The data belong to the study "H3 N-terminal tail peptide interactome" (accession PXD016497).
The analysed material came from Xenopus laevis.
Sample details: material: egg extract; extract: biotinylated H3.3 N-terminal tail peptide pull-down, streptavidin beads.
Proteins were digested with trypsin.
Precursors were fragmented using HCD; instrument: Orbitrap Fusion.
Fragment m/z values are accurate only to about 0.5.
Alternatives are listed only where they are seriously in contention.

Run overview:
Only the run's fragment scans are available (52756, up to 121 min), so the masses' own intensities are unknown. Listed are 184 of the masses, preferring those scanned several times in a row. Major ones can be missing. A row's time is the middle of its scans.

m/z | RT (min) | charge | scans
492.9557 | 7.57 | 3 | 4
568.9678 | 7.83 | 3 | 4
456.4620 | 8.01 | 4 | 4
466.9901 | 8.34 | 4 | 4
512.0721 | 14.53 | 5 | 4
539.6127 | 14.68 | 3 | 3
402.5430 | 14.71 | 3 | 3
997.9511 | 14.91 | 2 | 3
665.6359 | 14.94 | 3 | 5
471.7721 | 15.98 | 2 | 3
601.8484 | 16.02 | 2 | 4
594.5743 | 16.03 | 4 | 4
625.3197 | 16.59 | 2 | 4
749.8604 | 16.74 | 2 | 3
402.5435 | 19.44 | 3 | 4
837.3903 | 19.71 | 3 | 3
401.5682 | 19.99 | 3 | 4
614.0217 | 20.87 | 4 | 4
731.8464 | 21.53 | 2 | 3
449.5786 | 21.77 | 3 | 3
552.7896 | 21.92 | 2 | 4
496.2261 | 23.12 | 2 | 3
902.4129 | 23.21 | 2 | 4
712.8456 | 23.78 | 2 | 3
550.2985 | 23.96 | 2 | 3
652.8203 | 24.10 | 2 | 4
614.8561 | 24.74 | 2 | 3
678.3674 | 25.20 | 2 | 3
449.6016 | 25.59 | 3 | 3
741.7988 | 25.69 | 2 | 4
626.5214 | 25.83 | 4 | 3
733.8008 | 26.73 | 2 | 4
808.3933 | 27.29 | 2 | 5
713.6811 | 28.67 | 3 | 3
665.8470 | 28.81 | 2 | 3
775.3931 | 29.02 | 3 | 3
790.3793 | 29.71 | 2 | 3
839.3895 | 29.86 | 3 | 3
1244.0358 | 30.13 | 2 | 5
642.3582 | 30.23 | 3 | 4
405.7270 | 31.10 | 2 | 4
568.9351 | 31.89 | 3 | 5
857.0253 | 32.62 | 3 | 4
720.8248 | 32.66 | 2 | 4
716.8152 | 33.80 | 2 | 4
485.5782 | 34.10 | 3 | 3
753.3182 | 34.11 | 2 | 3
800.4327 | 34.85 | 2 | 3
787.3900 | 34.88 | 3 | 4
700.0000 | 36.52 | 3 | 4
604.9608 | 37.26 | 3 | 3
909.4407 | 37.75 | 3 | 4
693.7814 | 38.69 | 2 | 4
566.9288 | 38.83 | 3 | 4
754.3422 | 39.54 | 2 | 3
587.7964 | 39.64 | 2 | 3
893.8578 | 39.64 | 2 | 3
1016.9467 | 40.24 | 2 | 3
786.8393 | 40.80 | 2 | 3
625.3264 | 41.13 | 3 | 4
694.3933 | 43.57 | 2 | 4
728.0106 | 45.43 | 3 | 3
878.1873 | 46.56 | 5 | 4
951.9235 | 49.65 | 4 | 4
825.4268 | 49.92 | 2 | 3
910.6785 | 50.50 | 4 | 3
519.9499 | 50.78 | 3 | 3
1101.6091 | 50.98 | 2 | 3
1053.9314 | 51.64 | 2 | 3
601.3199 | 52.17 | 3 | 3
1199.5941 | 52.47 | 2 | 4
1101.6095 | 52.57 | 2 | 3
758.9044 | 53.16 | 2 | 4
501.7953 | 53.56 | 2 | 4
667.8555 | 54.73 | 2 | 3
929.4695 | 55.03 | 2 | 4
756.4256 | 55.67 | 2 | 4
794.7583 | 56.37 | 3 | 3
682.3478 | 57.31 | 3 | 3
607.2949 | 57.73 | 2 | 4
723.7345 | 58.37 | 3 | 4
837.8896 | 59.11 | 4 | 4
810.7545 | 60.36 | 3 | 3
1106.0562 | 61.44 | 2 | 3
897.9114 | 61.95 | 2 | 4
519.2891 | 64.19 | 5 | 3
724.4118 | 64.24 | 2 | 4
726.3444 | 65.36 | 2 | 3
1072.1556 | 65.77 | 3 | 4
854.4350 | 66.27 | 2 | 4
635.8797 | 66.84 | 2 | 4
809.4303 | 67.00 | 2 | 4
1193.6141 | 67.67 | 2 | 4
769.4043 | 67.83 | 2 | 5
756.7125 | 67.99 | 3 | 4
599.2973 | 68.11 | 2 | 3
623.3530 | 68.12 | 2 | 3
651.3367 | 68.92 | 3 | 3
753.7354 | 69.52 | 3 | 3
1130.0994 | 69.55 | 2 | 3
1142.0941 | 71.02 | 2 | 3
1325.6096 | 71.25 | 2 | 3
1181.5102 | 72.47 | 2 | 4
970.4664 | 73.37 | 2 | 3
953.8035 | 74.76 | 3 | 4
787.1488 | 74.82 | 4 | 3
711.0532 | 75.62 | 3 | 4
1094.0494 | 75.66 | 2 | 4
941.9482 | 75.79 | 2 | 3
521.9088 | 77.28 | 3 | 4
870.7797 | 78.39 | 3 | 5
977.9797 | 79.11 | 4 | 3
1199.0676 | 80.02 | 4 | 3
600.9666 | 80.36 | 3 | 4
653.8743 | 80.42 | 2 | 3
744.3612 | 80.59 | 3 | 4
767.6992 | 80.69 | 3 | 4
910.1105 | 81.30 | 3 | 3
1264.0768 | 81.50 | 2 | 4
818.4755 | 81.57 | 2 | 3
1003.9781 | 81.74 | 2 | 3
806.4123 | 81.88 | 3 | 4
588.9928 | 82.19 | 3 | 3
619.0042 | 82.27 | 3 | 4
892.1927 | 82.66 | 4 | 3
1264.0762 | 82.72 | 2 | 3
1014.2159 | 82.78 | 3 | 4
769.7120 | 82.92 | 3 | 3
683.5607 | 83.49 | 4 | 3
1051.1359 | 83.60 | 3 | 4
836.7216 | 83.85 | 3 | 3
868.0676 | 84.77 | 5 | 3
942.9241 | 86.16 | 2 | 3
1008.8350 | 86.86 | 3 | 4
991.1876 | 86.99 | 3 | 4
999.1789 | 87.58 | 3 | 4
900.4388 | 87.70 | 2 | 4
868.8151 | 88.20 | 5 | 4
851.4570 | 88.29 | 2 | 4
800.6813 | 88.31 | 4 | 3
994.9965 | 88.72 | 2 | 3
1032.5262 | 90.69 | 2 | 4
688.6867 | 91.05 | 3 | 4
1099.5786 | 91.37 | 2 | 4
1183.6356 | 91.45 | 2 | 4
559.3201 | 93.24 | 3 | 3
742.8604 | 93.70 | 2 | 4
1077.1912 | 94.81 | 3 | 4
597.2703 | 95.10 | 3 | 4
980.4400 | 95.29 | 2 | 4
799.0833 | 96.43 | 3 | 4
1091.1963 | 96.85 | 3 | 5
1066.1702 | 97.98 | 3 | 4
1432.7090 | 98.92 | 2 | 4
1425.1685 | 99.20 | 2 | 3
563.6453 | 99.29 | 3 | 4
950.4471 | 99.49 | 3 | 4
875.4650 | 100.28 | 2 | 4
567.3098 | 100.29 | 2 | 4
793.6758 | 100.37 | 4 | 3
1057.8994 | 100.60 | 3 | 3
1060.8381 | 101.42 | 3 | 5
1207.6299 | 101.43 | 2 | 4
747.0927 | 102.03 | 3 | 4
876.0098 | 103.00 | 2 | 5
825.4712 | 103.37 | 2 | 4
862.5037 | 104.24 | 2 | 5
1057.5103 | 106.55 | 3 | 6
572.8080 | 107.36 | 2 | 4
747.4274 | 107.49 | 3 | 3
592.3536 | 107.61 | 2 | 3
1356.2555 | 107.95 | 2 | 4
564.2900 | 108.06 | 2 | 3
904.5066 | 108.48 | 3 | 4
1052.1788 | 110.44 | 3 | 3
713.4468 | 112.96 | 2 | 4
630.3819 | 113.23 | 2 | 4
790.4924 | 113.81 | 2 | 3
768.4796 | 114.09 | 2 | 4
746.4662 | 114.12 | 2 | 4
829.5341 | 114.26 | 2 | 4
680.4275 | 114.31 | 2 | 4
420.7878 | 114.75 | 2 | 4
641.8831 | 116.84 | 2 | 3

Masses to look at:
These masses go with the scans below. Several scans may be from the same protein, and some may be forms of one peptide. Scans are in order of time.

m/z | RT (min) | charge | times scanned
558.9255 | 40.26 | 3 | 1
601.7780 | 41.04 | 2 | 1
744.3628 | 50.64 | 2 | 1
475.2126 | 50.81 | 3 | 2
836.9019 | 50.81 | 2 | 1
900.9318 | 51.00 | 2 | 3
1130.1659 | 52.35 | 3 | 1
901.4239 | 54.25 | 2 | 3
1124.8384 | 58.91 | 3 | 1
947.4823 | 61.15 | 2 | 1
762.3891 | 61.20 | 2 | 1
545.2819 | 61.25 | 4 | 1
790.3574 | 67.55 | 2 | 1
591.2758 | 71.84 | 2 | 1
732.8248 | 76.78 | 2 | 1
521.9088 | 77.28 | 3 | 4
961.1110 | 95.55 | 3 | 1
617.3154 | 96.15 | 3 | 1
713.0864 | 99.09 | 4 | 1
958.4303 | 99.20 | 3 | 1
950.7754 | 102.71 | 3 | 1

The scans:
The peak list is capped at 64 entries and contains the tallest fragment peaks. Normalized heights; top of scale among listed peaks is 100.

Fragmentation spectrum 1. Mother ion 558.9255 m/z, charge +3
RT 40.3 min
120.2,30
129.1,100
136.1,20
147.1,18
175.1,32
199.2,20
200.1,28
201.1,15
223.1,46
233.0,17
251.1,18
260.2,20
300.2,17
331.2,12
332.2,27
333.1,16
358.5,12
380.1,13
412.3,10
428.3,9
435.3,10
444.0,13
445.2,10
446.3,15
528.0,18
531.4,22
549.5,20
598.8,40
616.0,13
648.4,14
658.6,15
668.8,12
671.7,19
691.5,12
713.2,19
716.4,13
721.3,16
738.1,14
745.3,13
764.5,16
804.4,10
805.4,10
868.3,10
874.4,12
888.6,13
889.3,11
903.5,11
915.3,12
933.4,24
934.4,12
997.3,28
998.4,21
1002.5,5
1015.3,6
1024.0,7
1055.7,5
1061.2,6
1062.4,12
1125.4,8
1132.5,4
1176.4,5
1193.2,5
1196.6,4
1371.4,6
Best hit: FCEVAKENGM[Oxidation]DIFR - 99%
Protein: Pyruvate carboxylase (LOC108715122, A0A1L8GCZ4)
Fragment annotation:
y(1)	175.1
a(2)	223.1
b(2)-H2O	233.0
b(2)	251.1
b(3)	380.1
y(3)	435.3
y(10) 2+	598.8
y(11) 2+	648.4
y(12) 2+	713.2
y(13) 2+	764.5
y(7)	868.3
b(8)-H2O	903.5
y(8)	997.3
y(8) 13C	998.4
y(10)	1196.6

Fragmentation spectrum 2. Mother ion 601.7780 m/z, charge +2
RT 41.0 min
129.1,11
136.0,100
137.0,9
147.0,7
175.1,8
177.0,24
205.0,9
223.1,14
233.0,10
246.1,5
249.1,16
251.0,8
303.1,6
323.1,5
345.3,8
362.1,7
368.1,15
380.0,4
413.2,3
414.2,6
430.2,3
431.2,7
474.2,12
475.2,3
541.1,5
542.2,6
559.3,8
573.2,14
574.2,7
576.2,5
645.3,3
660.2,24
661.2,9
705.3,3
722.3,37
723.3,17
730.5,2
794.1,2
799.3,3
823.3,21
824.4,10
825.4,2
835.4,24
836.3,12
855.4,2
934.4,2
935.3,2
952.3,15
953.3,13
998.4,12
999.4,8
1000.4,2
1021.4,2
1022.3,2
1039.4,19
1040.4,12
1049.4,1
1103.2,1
Best hit: YSEYWEVAR - 99%
Protein: Pyruvate carboxylase (LOC108715122, A0A1L8GCZ4)
Fragment annotation:
y(1)	175.1
a(2)	223.1
b(2)-H2O	233.0
y(2)	246.1
b(2)	251.0
y(3)	345.3
b(3)-H2O	362.1
b(3)	380.0
y(4)	474.2
y(4) 13C	475.2
y(5)	660.2
y(5) 13C	661.2
y(6)	823.3
y(6) 13C	824.4
y(7)-H2O	934.4
y(7)	952.3
y(8)-H2O	1021.4
y(8)	1039.4
y(8) 13C	1040.4

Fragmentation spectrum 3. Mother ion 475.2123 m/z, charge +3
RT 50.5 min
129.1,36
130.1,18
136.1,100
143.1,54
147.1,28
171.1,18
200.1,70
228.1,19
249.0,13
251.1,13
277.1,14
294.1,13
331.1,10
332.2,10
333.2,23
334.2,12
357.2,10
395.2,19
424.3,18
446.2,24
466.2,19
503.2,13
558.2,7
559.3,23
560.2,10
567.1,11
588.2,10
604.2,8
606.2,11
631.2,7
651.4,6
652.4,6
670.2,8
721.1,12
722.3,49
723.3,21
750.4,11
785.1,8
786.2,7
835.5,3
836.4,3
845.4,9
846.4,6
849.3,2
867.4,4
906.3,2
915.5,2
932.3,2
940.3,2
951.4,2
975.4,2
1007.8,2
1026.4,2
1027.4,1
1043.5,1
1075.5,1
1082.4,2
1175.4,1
Best hit: GLYSAFDCTATM[Oxidation]K - 99%
Protein: Pyruvate carboxylase (LOC108715122, A0A1L8GCZ4)
Fragment annotation:
y(1)-H2O	129.1
immonium Y	136.1
a(2)	143.1
y(1)	147.1
b(2)	171.1
y(2)-NH3	277.1
y(2)	294.1
y(3)	395.2
y(4)	466.2
y(5)	567.1
y(6)-H2O	652.4
y(6)	670.2
y(8)	932.3

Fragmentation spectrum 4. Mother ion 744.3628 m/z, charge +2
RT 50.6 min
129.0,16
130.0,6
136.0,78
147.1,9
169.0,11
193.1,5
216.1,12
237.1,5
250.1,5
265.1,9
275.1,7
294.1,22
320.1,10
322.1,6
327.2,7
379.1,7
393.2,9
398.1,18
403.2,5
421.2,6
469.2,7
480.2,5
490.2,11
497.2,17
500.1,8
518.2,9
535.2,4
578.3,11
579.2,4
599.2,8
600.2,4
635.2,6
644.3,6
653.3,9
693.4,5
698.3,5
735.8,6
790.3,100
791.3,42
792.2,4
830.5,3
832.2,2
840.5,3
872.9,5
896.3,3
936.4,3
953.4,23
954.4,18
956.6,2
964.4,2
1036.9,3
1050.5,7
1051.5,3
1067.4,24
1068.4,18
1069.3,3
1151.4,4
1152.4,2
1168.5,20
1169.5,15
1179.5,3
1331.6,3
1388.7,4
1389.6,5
Best hit: VGYTNYPDNAVFK - 99%
Protein: Pyruvate carboxylase (LOC108715122, A0A1L8GCZ4)
Fragment annotation:
a(2) or y(1)-H2O	129.0
immonium Y	136.0
y(1)	147.1
y(2)	294.1
b(3)	320.1
y(3)	393.2
b(4)-H2O	403.2
b(4)	421.2
b(5)-NH3	518.2
b(5)	535.2
y(5)	578.3
y(5) 13C	579.2
y(6)	693.4
b(6)	698.3
y(7)	790.3
y(7) 13C	791.3
y(8)-NH3	936.4
y(8)	953.4
y(8) 13C	954.4
y(9)-NH3	1050.5
y(9)-NH3 13C	1051.5
y(9)	1067.4
y(9) 13C	1068.4
y(10)-NH3	1151.4
y(10)-NH3 13C	1152.4
y(10)	1168.5
y(10) 13C	1169.5
y(11)	1331.6
y(12)	1388.7

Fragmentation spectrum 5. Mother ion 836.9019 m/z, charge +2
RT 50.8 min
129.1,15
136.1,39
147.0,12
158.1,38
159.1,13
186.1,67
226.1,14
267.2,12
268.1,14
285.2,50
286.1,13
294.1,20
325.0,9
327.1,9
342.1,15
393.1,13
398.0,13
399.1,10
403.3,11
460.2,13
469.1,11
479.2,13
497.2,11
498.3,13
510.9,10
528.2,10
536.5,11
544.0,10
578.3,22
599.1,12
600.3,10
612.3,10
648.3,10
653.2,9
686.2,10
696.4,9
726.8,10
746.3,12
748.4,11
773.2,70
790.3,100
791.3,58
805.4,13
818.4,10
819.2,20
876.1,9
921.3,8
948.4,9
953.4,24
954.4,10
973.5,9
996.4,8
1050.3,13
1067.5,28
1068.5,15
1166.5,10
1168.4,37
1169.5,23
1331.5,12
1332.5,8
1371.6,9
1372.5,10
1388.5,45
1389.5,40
Relative to scan 4, the neutral mass is about 185.08 Da heavier. Recurring here: that scan's y(3), y(5), y(7), y(8), y(9), y(10), y(11) and y(12).
Best hit: NAVGYTNYPDNAVFK - 99%
Protein: Pyruvate carboxylase (LOC108715122, A0A1L8GCZ4)
Fragment annotation:
y(1)-H2O	129.1
immonium Y	136.1
y(1)	147.0
a(2)	158.1
b(2)	186.1
b(3)-H2O	267.2
b(3)-NH3	268.1
b(3)	285.2
y(2)	294.1
b(4)-NH3	325.0
b(4)	342.1
y(3)	393.1
y(5)	578.3
y(7)	790.3
y(7) 13C	791.3
y(8)	953.4
y(8) 13C	954.4
y(9)	1067.5
y(9) 13C	1068.5
y(10)	1168.4
y(10) 13C	1169.5
y(11)	1331.5
y(11) 13C	1332.5
y(12)	1388.5
y(12) 13C	1389.5

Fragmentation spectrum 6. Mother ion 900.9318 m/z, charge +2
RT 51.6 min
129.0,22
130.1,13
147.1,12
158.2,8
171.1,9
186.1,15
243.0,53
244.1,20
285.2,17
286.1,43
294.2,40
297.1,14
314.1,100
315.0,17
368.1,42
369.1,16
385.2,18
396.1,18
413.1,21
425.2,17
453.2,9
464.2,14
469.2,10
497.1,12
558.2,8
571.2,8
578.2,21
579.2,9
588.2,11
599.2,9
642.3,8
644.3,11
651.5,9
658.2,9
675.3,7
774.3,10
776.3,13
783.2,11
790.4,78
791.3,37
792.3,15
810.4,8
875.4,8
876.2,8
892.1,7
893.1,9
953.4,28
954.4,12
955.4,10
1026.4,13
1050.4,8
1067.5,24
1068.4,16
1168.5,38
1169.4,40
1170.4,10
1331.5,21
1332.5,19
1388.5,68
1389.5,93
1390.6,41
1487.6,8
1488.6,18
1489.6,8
Against scan 5, this peptide measures about 128.06 Da heavier. Recurring here: that scan's y(2), y(5), y(7), y(8), y(9), y(10), y(11) and y(12). Shifted by that mass: scan 5's b(2) to 314.1 (b(4) here), b(3) to 413.1 (b(5) here).
Best hit: GANAVGYTNYPDNAVFK - 99%
Protein: Pyruvate carboxylase (LOC108715122, A0A1L8GCZ4)
Fragment annotation:
b(2)	129.0
y(1)	147.1
b(3)	243.0
a(4)	286.1
y(2)	294.2
b(4)-NH3	297.1
b(4)	314.1
a(5)	385.2
b(5)-NH3	396.1
b(5)	413.1
b(6)-NH3	453.2
y(4)	464.2
y(5)	578.2
y(5) 13C	579.2
y(6)-H2O	675.3
y(7)	790.4
y(7) 13C	791.3
parent-H2O 2+	892.1
y(8)	953.4
y(8) 13C	954.4
y(9)-NH3	1050.4
y(9)	1067.5
y(9) 13C	1068.4
y(10)	1168.5
y(11)	1331.5
y(11) 13C	1332.5
y(12)	1388.5
y(13)	1487.6

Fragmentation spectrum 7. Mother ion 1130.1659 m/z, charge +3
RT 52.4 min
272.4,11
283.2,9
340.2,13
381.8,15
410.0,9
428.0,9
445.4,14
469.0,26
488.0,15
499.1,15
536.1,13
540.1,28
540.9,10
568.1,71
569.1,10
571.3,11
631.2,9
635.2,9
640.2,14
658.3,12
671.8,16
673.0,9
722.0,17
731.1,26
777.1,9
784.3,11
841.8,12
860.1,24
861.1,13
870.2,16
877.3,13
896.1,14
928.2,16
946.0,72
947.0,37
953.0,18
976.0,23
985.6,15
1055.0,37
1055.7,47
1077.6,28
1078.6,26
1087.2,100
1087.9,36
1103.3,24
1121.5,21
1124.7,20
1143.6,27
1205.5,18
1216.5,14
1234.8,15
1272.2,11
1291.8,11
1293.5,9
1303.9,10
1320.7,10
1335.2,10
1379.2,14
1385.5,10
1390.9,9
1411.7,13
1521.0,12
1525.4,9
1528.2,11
Best hit: no peptide assigned

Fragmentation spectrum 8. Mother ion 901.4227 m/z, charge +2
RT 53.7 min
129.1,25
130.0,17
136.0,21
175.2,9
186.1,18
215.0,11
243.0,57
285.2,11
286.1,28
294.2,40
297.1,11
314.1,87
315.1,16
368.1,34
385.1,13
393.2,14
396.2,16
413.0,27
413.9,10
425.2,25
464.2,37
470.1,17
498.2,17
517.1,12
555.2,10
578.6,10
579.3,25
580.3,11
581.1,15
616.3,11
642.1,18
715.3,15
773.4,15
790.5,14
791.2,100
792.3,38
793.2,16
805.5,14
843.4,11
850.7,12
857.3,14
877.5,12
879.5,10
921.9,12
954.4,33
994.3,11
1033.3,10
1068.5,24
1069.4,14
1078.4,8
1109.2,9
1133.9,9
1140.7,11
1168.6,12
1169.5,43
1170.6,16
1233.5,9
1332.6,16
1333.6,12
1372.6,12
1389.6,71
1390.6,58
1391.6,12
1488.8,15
Compared with scan 6, the neutral mass is about 0.98 Da heavier. Shared peaks include that scan's b(2), b(3), b(4), b(5), y(2) and y(4).
Best hit: GANAVGYTNYPDN[Deamidated]AVFK - 98%
Protein: Pyruvate carboxylase (LOC108715122, A0A1L8GCZ4)
Fragment annotation:
b(2)	129.1
immonium Y	136.0
a(3)	215.0
b(3)	243.0
a(4)	286.1
y(2)	294.2
b(4)-NH3	297.1
b(4)	314.1
a(5)	385.1
y(3)	393.2
b(5)	413.0
b(5) 13C	413.9
y(4)	464.2
b(6)	470.1
y(5)	579.3
y(5) 13C	580.3
b(7)-NH3	616.3
y(7)-H2O	773.4
y(7)	791.2
y(7) 13C	792.3
y(8)	954.4
b(10)-NH3	994.3
y(9)	1068.5
y(9) 13C	1069.4
y(10)	1169.5
y(10) 13C	1170.6
y(11)	1332.6
y(11) 13C	1333.6
y(12)	1389.6
y(12) 13C	1390.6
y(13)	1488.8

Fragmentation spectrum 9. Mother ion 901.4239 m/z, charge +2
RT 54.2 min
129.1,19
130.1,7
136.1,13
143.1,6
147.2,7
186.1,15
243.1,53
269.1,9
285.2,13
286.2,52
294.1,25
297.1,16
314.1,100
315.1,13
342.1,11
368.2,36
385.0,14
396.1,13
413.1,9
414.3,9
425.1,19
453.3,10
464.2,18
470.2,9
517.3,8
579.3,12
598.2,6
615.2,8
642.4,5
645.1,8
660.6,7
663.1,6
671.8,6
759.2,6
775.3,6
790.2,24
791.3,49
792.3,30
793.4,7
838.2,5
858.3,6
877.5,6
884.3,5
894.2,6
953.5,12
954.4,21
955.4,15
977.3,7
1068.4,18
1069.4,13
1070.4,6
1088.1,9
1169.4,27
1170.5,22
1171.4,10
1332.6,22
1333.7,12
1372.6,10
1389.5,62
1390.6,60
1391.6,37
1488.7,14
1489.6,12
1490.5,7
The same precursor as scan 8. Shared peaks include scan 8's y(5), y(7), y(8), y(9), y(10), y(11), y(12) and y(13).
Best hit: GANAVGYTNYPDN[Deamidated]AVFK - 98%
Protein: Pyruvate carboxylase (LOC108715122, A0A1L8GCZ4)
Fragment annotation:
b(2) or y(1)-H2O	129.1
immonium Y	136.1
y(1)	147.2
b(3)	243.1
y(2)	294.1
b(4)-NH3	297.1
b(4)	314.1
b(5)-NH3	396.1
b(5)	413.1
y(4)	464.2
b(6)	470.2
y(5)	579.3
b(7)-H2O	615.2
y(7)	791.3
y(7) 13C	792.3
y(8)	954.4
y(8) 13C	955.4
y(9)	1068.4
y(9) 13C	1069.4
y(10)	1169.4
y(10) 13C	1170.5
y(11)	1332.6
y(11) 13C	1333.7
y(12)-NH3	1372.6
y(12)	1389.5
y(12) 13C	1390.6
y(13)	1488.7
y(13) 13C	1489.6

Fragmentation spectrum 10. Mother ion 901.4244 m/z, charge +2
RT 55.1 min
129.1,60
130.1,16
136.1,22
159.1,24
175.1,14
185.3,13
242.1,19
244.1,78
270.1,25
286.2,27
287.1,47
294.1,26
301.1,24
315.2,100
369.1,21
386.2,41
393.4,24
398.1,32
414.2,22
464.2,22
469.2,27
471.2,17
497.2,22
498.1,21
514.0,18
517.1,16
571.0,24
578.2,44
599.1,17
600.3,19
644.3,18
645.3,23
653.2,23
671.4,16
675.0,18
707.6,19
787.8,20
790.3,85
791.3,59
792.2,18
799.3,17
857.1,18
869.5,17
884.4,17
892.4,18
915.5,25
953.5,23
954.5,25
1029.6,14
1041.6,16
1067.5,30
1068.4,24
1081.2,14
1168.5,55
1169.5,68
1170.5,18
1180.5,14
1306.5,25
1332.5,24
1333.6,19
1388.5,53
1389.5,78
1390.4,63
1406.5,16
The same precursor as scan 8. A modification may sit on another residue here, which would move the fragments between the two sites. The peaks in common include that scan's y(2), y(3) and y(4).
Best hit: GAN[Deamidated]AVGYTNYPDNAVFK - 95%
Protein: Pyruvate carboxylase (LOC108715122, A0A1L8GCZ4)
Fragment annotation:
b(2) or y(1)-H2O	129.1
immonium Y	136.1
b(3)	244.1
a(4)	287.1
y(2)	294.1
b(4)	315.2
a(5)	386.2
y(3)	393.4
b(5)	414.2
y(4)	464.2
b(6)	471.2
y(5)	578.2
y(7)	790.3
parent-H2O 2+	892.4
y(8)	953.5
y(9)	1067.5
y(9) 13C	1068.4
y(10)	1168.5
y(12)	1388.5

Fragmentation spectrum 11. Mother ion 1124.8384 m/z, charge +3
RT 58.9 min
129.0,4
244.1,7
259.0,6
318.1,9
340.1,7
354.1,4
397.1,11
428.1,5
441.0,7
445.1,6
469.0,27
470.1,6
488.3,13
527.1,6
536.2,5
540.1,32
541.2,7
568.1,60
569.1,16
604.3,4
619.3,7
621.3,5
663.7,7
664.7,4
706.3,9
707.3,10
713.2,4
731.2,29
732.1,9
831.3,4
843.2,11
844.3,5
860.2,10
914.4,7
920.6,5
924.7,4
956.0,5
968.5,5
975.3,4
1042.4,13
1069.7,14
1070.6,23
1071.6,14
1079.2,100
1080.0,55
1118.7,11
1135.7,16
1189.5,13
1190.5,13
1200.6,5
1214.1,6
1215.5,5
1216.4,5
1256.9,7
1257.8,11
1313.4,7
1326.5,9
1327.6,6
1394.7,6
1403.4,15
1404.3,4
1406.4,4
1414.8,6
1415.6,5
Best hit: SGNADVYENEIPGGQYTNLHFQAHSMGLGNK and an aluminium ion in place of three protons (+23.958 Da), position not fixed by the fragments - 90%
Protein: Pyruvate carboxylase (LOC108715122, A0A1L8GCZ4)
Fragment annotation:
y(1)-H2O	129.0
y(2)-NH3	244.1
b(3)	259.0
y(3)	318.1
b(5)-NH3	428.1
b(5)	445.1
y(5)	488.3
b(6)-NH3	527.1
y(6)	619.3
y(12) 2+	663.7
y(7)	706.3
b(7)	707.3
b(8)-NH3 or y(8)	843.2
b(8)	860.2
y(9)	914.4
y(10)	1042.4
y(20) 2+	1079.2
y(21) 2+	1135.7
y(11)	1189.5
b(11)	1216.4
b(12)	1313.4
y(12)	1326.5
y(12) 13C	1327.6

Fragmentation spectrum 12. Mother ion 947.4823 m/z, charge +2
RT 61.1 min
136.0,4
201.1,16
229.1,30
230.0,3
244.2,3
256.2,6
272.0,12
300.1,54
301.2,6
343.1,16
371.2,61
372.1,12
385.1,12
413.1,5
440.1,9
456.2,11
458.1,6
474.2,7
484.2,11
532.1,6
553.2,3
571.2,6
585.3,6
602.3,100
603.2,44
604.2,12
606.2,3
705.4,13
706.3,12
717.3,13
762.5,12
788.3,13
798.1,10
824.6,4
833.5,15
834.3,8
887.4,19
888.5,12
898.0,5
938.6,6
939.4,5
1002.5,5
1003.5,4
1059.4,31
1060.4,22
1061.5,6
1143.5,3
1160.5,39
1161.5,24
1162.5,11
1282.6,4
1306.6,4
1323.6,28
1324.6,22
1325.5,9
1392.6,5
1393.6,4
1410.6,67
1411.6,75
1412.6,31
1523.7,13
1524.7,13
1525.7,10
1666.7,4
Best hit: VEAAISYTGDVADPTRTK - 99%
Protein: Pyruvate carboxylase (LOC108715122, A0A1L8GCZ4)
Fragment annotation:
immonium Y	136.0
a(2)	201.1
b(2)	229.1
a(3)	272.0
b(3)	300.1
a(4)	343.1
b(4)	371.2
b(4) 13C	372.1
a(5)	456.2
b(5)	484.2
b(6)-H2O	553.2
b(6)	571.2
y(5)-NH3	585.3
y(5)	602.3
y(5) 13C	603.2
y(6)	717.3
y(14) 2+	762.5
y(7)	788.3
y(15) 2+	798.1
y(16) 2+	833.5
y(8)	887.4
y(8) 13C	888.5
y(17) 2+	898.0
parent-H2O 2+	938.6
y(9)	1002.5
y(10)	1059.4
y(10) 13C	1060.4
y(11)-NH3	1143.5
y(11)	1160.5
y(11) 13C	1161.5
y(12)-NH3	1306.6
y(12)	1323.6
y(12) 13C	1324.6
y(13)-H2O	1392.6
y(13)	1410.6
y(14)	1523.7
y(14) 13C	1524.7

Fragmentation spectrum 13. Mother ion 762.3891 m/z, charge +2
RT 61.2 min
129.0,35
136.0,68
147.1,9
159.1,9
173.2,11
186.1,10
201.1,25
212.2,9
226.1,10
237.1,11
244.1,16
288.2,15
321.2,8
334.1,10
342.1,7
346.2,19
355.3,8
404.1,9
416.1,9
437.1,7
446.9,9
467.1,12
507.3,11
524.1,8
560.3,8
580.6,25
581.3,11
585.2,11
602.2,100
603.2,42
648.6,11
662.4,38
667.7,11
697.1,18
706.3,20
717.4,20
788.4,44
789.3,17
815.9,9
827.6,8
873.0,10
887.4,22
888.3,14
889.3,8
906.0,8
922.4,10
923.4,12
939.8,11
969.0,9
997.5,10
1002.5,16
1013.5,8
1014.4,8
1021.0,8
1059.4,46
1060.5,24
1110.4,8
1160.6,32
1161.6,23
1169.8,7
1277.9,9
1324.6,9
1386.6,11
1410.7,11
Relative to scan 12, the neutral mass is about 370.19 Da lighter. Recurring here: that scan's y(5), y(6), y(7), y(8), y(9), y(10), y(11) and y(13). Shifted by that mass: that scan's b(6) to 201.1 (b(2) here).
Best hit: ISYTGDVADPTRTK - 99%
Protein: Pyruvate carboxylase (LOC108715122, A0A1L8GCZ4)
Fragment annotation:
y(1)-H2O	129.0
immonium Y	136.0
y(1)	147.1
a(2)	173.2
b(2)	201.1
b(3)-H2O	346.2
y(3)	404.1
a(4)	437.1
y(5)-NH3	585.2
y(5)	602.2
y(5) 13C	603.2
y(12) 2+	662.4
y(6)	717.4
y(7)	788.4
y(8)	887.4
y(8) 13C	888.3
b(9)	922.4
y(9)	1002.5
y(10)	1059.4
y(10) 13C	1060.5
y(11)	1160.6
y(11) 13C	1161.6
y(13)	1410.7

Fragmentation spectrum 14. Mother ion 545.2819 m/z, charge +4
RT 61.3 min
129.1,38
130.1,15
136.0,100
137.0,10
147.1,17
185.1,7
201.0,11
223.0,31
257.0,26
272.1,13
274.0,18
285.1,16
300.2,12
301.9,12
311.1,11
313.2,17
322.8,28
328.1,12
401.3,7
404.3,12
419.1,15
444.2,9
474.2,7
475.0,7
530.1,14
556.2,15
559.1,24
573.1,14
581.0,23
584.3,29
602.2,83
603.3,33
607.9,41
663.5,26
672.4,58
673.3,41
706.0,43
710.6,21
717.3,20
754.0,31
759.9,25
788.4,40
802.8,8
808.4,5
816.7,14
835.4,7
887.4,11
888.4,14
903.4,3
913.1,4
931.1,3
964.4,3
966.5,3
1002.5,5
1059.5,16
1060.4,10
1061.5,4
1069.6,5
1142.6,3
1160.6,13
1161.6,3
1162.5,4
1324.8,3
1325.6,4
Compared with scan 12, the neutral mass is about 284.15 Da heavier. Shared peaks include scan 12's y(5), y(6), y(7), y(8), y(9), y(10) and y(11). Shifted by that mass: scan 12's b(3) to 584.3 (b(7) here).
Best hit: AGGVVEAAISYTGDVADPTRTK - 99%
Protein: Pyruvate carboxylase (LOC108715122, A0A1L8GCZ4)
Fragment annotation:
b(2)	129.1
immonium Y	136.0
y(1)	147.1
b(6) 2+ or a(4)	257.0
b(4)	285.1
y(5) 2+	301.9
y(3)	404.3
y(8) 2+	444.2
a(7) or y(16) 3+	556.2
y(11) 2+	581.0
b(7)	584.3
y(5)	602.2
y(5) 13C	603.3
y(13) 2+	706.0
y(6)	717.3
y(7)	788.4
y(8)	887.4
b(19) 2+	888.4
y(9)	1002.5
y(10)	1059.5
y(10) 13C	1060.4
y(11)-H2O	1142.6
y(11)	1160.6
y(11) 13C	1161.6

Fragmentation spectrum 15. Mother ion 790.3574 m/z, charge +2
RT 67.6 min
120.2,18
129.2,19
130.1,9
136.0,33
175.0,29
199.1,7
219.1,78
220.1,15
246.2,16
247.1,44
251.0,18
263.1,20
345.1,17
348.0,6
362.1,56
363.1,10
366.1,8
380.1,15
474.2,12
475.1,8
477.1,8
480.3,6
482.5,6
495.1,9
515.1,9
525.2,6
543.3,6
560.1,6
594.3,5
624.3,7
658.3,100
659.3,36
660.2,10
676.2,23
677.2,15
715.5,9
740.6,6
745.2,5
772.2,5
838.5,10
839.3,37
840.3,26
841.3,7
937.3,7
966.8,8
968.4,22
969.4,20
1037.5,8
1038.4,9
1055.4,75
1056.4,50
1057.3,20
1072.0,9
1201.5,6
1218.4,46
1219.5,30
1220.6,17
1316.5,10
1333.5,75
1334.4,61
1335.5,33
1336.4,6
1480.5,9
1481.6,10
Compared with scan 2, the neutral mass is about 377.16 Da heavier. Recurring here: that scan's y(1), y(2), y(3) and y(4).
Best hit: VFDYSEYW[Oxidation]EVAR - 75%
Protein: Pyruvate carboxylase (LOC108715122, A0A1L8GCZ4), if the peptide is right
Fragment annotation:
immonium Y	136.0
y(1)	175.0
a(2)	219.1
y(2)	246.2
b(2)	247.1
y(3)	345.1
b(3)	362.1
b(3) 13C	363.1
y(4)	474.2
b(4)	525.2
b(5)-H2O	594.3
y(5)-H2O or y(10)-H2O 2+	658.3
y(5)	676.2
y(11) 2+	740.6
y(6)	839.3
y(6) 13C	840.3
y(7)	968.4
y(8)-H2O	1037.5
y(8)-NH3	1038.4
y(8)	1055.4
y(8) 13C	1056.4
y(9)-NH3	1201.5
y(9)	1218.4
y(9) 13C	1219.5
b(10)-H2O	1316.5
y(10)	1333.5
y(11)	1480.5
y(11) 13C	1481.6

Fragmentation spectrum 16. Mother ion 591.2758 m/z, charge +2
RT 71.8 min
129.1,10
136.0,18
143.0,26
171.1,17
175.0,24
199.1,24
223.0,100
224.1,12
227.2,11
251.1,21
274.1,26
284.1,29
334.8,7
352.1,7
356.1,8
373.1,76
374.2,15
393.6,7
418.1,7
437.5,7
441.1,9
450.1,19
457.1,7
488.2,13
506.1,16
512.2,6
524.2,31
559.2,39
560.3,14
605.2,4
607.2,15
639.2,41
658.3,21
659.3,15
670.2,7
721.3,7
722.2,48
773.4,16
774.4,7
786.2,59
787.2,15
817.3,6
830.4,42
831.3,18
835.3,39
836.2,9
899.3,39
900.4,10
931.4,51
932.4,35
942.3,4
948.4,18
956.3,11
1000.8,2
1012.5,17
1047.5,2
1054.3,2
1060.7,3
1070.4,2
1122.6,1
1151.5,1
Best hit: SYTGDVADPTR - 99%
Protein: Pyruvate carboxylase (LOC108715122, A0A1L8GCZ4)
Fragment annotation:
immonium Y	136.0
y(1)	175.0
a(2)	223.0
b(2)	251.1
b(3)	352.1
y(3)-NH3	356.1
y(3)	373.1
y(3) 13C	374.2
y(9)-H2O 2+	457.1
y(4)	488.2
b(5)-H2O	506.1
b(5)	524.2
y(5)	559.2
y(5) 13C	560.3
b(6)-H2O	605.2
y(6)	658.3
y(7)	773.4
y(7) 13C	774.4
y(8)	830.4
y(8) 13C	831.3
y(9)	931.4
y(9) 13C	932.4

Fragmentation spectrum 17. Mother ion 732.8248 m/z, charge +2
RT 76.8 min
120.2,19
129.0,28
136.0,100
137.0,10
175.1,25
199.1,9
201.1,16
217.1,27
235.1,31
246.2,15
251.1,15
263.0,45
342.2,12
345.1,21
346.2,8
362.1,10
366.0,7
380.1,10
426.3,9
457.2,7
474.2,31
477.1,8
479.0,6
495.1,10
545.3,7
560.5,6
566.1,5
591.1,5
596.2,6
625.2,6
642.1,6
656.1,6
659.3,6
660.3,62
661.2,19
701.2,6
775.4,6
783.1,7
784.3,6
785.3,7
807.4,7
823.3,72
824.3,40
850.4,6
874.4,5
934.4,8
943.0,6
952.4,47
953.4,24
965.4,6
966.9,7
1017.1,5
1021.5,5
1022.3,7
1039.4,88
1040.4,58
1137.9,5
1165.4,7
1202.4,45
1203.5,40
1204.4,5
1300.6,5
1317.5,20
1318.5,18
Compared with scan 2, the neutral mass is about 262.09 Da heavier. Shared peaks include that scan's y(1), y(2), y(3), y(4), y(5), y(6), y(7) and y(8). Moved by the same mass: scan 2's b(3) to 642.1 (b(5) here).
Best hit: FDYSEYWEVAR - 99%
Protein: Pyruvate carboxylase (LOC108715122, A0A1L8GCZ4)
Fragment annotation:
immonium Y	136.0
y(1)	175.1
a(2)	235.1
y(2)	246.2
b(2)	263.0
y(3)	345.1
b(3)	426.3
y(4)-NH3	457.2
y(4)	474.2
b(4)-H2O	495.1
b(5)	642.1
y(10) 2+	659.3
y(5)	660.3
y(5) 13C	661.2
y(6)	823.3
y(6) 13C	824.3
y(7)-H2O	934.4
y(7)	952.4
y(7) 13C	953.4
y(8)-H2O	1021.5
y(8)-NH3	1022.3
y(8)	1039.4
y(8) 13C	1040.4
y(9)	1202.4
y(9) 13C	1203.5
y(10)	1317.5
y(10) 13C	1318.5

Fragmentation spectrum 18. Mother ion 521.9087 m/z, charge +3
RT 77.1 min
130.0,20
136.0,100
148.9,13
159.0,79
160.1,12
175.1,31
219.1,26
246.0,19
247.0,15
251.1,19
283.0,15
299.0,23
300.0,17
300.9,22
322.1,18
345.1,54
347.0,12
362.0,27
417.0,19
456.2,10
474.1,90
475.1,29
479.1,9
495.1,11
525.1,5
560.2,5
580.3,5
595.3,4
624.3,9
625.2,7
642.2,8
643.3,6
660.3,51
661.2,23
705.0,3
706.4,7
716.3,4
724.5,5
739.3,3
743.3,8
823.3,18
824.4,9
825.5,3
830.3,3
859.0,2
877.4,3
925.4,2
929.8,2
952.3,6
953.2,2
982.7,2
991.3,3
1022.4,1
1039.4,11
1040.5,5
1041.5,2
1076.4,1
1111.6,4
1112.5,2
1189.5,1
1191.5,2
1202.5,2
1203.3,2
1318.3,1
Compared with scan 17, the neutral mass is about 99.07 Da heavier. Shared peaks include that scan's y(2), y(3), y(4), y(5), y(6), y(7), y(8) and y(9). Moved by the same mass: scan 17's b(2) to 362.0 (b(3) here), b(3) to 525.1 (b(4) here).
Best hit: VFDYSEYWEVAR - 99%
Protein: Pyruvate carboxylase (LOC108715122, A0A1L8GCZ4)
Fragment annotation:
immonium Y	136.0
immonium W	159.0
y(1)	175.1
a(2)	219.1
y(2)	246.0
y(3)	345.1
b(3)	362.0
y(4)-H2O	456.2
y(4)	474.1
y(4) 13C	475.1
b(4)	525.1
y(5)-H2O	642.2
y(5)	660.3
y(5) 13C	661.2
y(6)	823.3
y(6) 13C	824.4
y(7)	952.3
y(7) 13C	953.2
y(8)	1039.4
y(8) 13C	1040.5
y(9)	1202.5

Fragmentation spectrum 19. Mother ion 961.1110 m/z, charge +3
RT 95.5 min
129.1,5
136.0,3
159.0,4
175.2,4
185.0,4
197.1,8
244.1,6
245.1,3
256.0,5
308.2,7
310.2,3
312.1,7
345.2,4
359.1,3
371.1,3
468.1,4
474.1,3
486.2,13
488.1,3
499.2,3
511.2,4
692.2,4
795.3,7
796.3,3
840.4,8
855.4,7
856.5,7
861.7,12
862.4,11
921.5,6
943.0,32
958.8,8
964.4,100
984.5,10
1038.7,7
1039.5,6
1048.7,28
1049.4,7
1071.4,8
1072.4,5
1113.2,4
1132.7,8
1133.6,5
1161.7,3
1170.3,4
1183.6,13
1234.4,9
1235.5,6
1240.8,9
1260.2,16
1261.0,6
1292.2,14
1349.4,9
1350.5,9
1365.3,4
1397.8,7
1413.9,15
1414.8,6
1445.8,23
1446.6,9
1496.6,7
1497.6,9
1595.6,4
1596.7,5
Against scan 18, the neutral mass is about 1317.61 Da heavier. The peaks in common include that scan's y(1), y(3) and y(4).
Best hit: GTDQDTGIQLEKVFDYSEYW[Dioxidation]EVAR - 90%
Protein: Pyruvate carboxylase (LOC108715122, A0A1L8GCZ4)
Fragment annotation:
immonium Y	136.0
b(2)	159.0
y(1)	175.2
b(3)-H2O	256.0
y(3)	345.2
y(4)	474.1
b(5)-H2O	499.2
y(5)	692.2
y(6)	855.4
y(13) 2+	862.4
y(7)	984.5
y(8)	1071.4
y(8) 13C	1072.4
y(18) 2+	1132.7
y(9)	1234.4
y(9) 13C	1235.5
y(20) 2+	1240.8
b(21)-H2O 2+	1260.2
y(10)	1349.4
y(10) 13C	1350.5
y(11)	1496.6
y(12)	1595.6
y(12) 13C	1596.7

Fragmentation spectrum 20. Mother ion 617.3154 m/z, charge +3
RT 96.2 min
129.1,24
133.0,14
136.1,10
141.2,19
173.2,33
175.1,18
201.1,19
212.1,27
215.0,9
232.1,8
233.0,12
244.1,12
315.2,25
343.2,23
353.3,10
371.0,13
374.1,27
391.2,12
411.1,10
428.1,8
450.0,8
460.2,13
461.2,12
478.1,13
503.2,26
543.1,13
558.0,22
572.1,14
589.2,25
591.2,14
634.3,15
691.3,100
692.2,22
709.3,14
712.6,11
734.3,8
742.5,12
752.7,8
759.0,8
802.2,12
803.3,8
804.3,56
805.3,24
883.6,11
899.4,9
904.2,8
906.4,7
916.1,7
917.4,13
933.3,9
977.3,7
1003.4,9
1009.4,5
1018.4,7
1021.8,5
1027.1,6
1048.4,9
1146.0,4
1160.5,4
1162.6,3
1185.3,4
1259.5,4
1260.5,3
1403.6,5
Best hit: SLNYLPNMILGMEAAGR - 99%
Protein: Pyruvate carboxylase (LOC108715122, A0A1L8GCZ4)
Fragment annotation:
immonium Y	136.1
a(2)	173.2
y(1)	175.1
b(2)	201.1
y(2)-NH3	215.0
y(2)	232.1
b(3)	315.2
y(4)	374.1
b(4)-H2O	460.2
b(4)	478.1
y(5)	503.2
b(5)	591.2
y(6)	634.3
y(7)	691.3
y(7) 13C	692.2
b(7)	802.2
b(7) 13C	803.3
y(8)	804.3
y(8) 13C	805.3
y(9)-H2O	899.4
y(9)	917.4
b(8)	933.3
y(10)	1048.4
y(11)	1162.6
y(12)	1259.5
y(12) 13C	1260.5

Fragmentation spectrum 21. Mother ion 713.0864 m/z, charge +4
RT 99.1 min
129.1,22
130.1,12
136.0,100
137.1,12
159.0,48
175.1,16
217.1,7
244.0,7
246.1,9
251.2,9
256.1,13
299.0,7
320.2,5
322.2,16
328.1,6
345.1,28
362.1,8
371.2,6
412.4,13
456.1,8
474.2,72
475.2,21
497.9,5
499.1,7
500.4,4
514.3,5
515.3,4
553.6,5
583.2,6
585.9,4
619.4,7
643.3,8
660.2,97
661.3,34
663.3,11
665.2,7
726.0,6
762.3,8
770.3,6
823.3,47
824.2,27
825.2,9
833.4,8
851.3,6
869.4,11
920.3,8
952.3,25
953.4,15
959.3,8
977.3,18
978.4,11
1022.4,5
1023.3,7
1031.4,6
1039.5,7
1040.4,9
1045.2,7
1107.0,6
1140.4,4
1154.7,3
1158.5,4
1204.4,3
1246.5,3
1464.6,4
Compared with scan 19, the neutral mass is about 31.99 Da lighter. Recurring here: that scan's y(1), y(3) and y(4). Moved by the same mass: that scan's y(5) to 660.2, y(6) to 823.3, y(7) to 952.3, y(8) to 1039.5, y(11) to 1464.6.
Best hit: GTDQDTGIQLEKVFDYSEYWEVAR - 99%
Protein: Pyruvate carboxylase (LOC108715122, A0A1L8GCZ4)
Fragment annotation:
immonium Y	136.0
y(1)	175.1
y(2)	246.1
y(3)-NH3	328.1
y(3)	345.1
y(6) 2+	412.4
y(4)-H2O	456.1
y(4)	474.2
y(4) 13C	475.2
b(5)-H2O	499.1
y(5)-NH3	643.3
y(5)	660.2
y(5) 13C	661.3
b(8)-H2O	770.3
y(6)	823.3
y(7)	952.3
y(7) 13C	953.4
y(16) 2+	1031.4
y(8)	1039.5
b(11)-H2O	1140.4
b(11)	1158.5
y(11)	1464.6

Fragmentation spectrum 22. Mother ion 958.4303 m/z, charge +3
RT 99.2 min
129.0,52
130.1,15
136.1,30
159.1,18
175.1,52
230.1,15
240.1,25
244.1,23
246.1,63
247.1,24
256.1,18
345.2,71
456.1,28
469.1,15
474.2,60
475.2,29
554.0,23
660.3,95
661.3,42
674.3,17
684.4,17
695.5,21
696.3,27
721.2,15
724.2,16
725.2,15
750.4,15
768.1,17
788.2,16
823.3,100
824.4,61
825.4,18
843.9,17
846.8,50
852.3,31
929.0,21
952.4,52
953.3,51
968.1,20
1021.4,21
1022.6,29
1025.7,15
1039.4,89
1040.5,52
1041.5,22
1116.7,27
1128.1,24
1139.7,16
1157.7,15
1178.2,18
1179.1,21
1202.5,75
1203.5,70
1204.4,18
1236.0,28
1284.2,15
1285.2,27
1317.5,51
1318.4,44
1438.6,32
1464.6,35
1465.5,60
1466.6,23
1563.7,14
Against scan 21, the neutral mass is about 23.95 Da heavier. Shared peaks include that scan's y(2), y(3), y(4), y(5), y(6), y(7), y(8) and y(11).
Best hit: GTDQDTGIQLEKVFDYSEYWEVAR and an aluminium ion in place of three protons (+23.958 Da), position not fixed by the fragments - 90%
Protein: Pyruvate carboxylase (LOC108715122, A0A1L8GCZ4)
Fragment annotation:
immonium Y	136.1
immonium W	159.1
y(1)	175.1
y(2)	246.1
b(3)-H2O	256.1
y(3)	345.2
y(4)	474.2
y(5)	660.3
y(5) 13C	661.3
b(13)-H2O 2+ or y(16) 3+	696.3
b(8)	788.2
y(6)	823.3
y(6) 13C	824.4
y(13) 2+	846.8
y(7)	952.4
y(8)-H2O	1021.4
y(8)	1039.4
y(8) 13C	1040.5
y(19) 2+	1179.1
y(9)	1202.5
y(9) 13C	1203.5
y(10)	1317.5
y(10) 13C	1318.4
y(11)	1464.6
y(12)	1563.7

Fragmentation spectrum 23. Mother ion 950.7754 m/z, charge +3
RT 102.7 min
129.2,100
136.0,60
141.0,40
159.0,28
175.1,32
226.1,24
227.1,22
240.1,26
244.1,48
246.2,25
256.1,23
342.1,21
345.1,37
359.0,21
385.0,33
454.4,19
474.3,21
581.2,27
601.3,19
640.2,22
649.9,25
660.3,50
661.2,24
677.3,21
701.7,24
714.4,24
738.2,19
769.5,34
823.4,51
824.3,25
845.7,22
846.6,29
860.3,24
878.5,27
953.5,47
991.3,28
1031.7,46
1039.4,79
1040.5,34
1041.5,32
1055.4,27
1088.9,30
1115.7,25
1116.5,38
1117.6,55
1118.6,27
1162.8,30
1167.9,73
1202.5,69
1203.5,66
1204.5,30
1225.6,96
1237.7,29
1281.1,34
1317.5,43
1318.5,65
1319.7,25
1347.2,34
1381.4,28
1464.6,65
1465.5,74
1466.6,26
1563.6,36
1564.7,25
Relative to scan 21, this peptide measures about 0.99 Da heavier. The peaks in common include scan 21's y(2), y(3), y(4), y(5), y(6), y(8), y(11) and y(16) 2+.
Best hit: GTDQ[Deamidated]DTGIQLEKVFDYSEYWEVAR - 70%; alternatively GTDQDTGIQ[Deamidated]LEKVFDYSEYWEVAR - 10%
Positional isomers that this scan does not fully resolve.
Protein: Pyruvate carboxylase (LOC108715122, A0A1L8GCZ4), if the peptide is right
Fragment annotation for the leading candidate:
immonium Y	136.0
b(2)-H2O	141.0
y(1)	175.1
y(2)	246.2
b(3)-H2O	256.1
y(3)	345.1
b(4)-H2O	385.0
y(4)	474.3
y(5)	660.3
y(5) 13C	661.2
y(6)	823.4
y(6) 13C	824.3
y(13) 2+	846.6
y(16) 2+	1031.7
y(8)	1039.4
y(8) 13C	1040.5
y(18) 2+	1116.5
y(9)	1202.5
y(9) 13C	1203.5
y(10)	1317.5
y(11)	1464.6
y(11) 13C	1465.5
y(12)	1563.6
y(12) 13C	1564.7

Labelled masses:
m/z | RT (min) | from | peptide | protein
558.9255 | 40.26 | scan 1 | FCEVAKENGM[Oxidation]DIFR | Pyruvate carboxylase (A0A1L8GCZ4)
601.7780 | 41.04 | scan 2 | YSEYWEVAR | Pyruvate carboxylase (A0A1L8GCZ4)
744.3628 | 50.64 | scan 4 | VGYTNYPDNAVFK | Pyruvate carboxylase (A0A1L8GCZ4)
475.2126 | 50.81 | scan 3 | GLYSAFDCTATM[Oxidation]K | Pyruvate carboxylase (A0A1L8GCZ4)
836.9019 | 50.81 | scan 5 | NAVGYTNYPDNAVFK | Pyruvate carboxylase (A0A1L8GCZ4)
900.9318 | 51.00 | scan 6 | GANAVGYTNYPDNAVFK | Pyruvate carboxylase (A0A1L8GCZ4)
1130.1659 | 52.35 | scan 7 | unknown | -
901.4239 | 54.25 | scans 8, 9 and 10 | GANAVGYTNYPDN[Deamidated]AVFK | Pyruvate carboxylase (A0A1L8GCZ4)
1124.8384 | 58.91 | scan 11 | SGNADVYENEIPGGQYTNLHFQAHSMGLGNK plus an aluminium ion in place of three protons (+23.958 Da), site not determined | Pyruvate carboxylase (A0A1L8GCZ4)
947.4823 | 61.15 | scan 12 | VEAAISYTGDVADPTRTK | Pyruvate carboxylase (A0A1L8GCZ4)
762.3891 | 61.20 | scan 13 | ISYTGDVADPTRTK | Pyruvate carboxylase (A0A1L8GCZ4)
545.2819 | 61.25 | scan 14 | AGGVVEAAISYTGDVADPTRTK | Pyruvate carboxylase (A0A1L8GCZ4)
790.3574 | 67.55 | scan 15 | VFDYSEYW[Oxidation]EVAR (uncertain) | Pyruvate carboxylase (A0A1L8GCZ4), if the peptide is right
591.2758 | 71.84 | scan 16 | SYTGDVADPTR | Pyruvate carboxylase (A0A1L8GCZ4)
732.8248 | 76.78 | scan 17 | FDYSEYWEVAR | Pyruvate carboxylase (A0A1L8GCZ4)
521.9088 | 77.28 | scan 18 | VFDYSEYWEVAR | Pyruvate carboxylase (A0A1L8GCZ4)
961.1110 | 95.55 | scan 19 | GTDQDTGIQLEKVFDYSEYW[Dioxidation]EVAR | Pyruvate carboxylase (A0A1L8GCZ4)
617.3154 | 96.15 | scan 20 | SLNYLPNMILGMEAAGR | Pyruvate carboxylase (A0A1L8GCZ4)
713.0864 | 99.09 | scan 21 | GTDQDTGIQLEKVFDYSEYWEVAR | Pyruvate carboxylase (A0A1L8GCZ4)
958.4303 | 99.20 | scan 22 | GTDQDTGIQLEKVFDYSEYWEVAR with an aluminium ion in place of three protons (+23.958 Da) (unlocalised) | Pyruvate carboxylase (A0A1L8GCZ4)
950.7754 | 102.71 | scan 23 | GTDQ[Deamidated]DTGIQLEKVFDYSEYWEVAR (uncertain) | Pyruvate carboxylase (A0A1L8GCZ4), if the peptide is right

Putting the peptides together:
- Scans 1, 2, 3, 4, 5, 6, 8, 9, 10, 11, 12, 13, 14, 16, 17, 18, 19, 20, 21 and 22: 15 peptides of Pyruvate carboxylase (LOC108715122, A0A1L8GCZ4). These scans cover residues 645-675, 679-717 and 819-886 of its 1177 residues. Scans 15 and 23 may belong here too.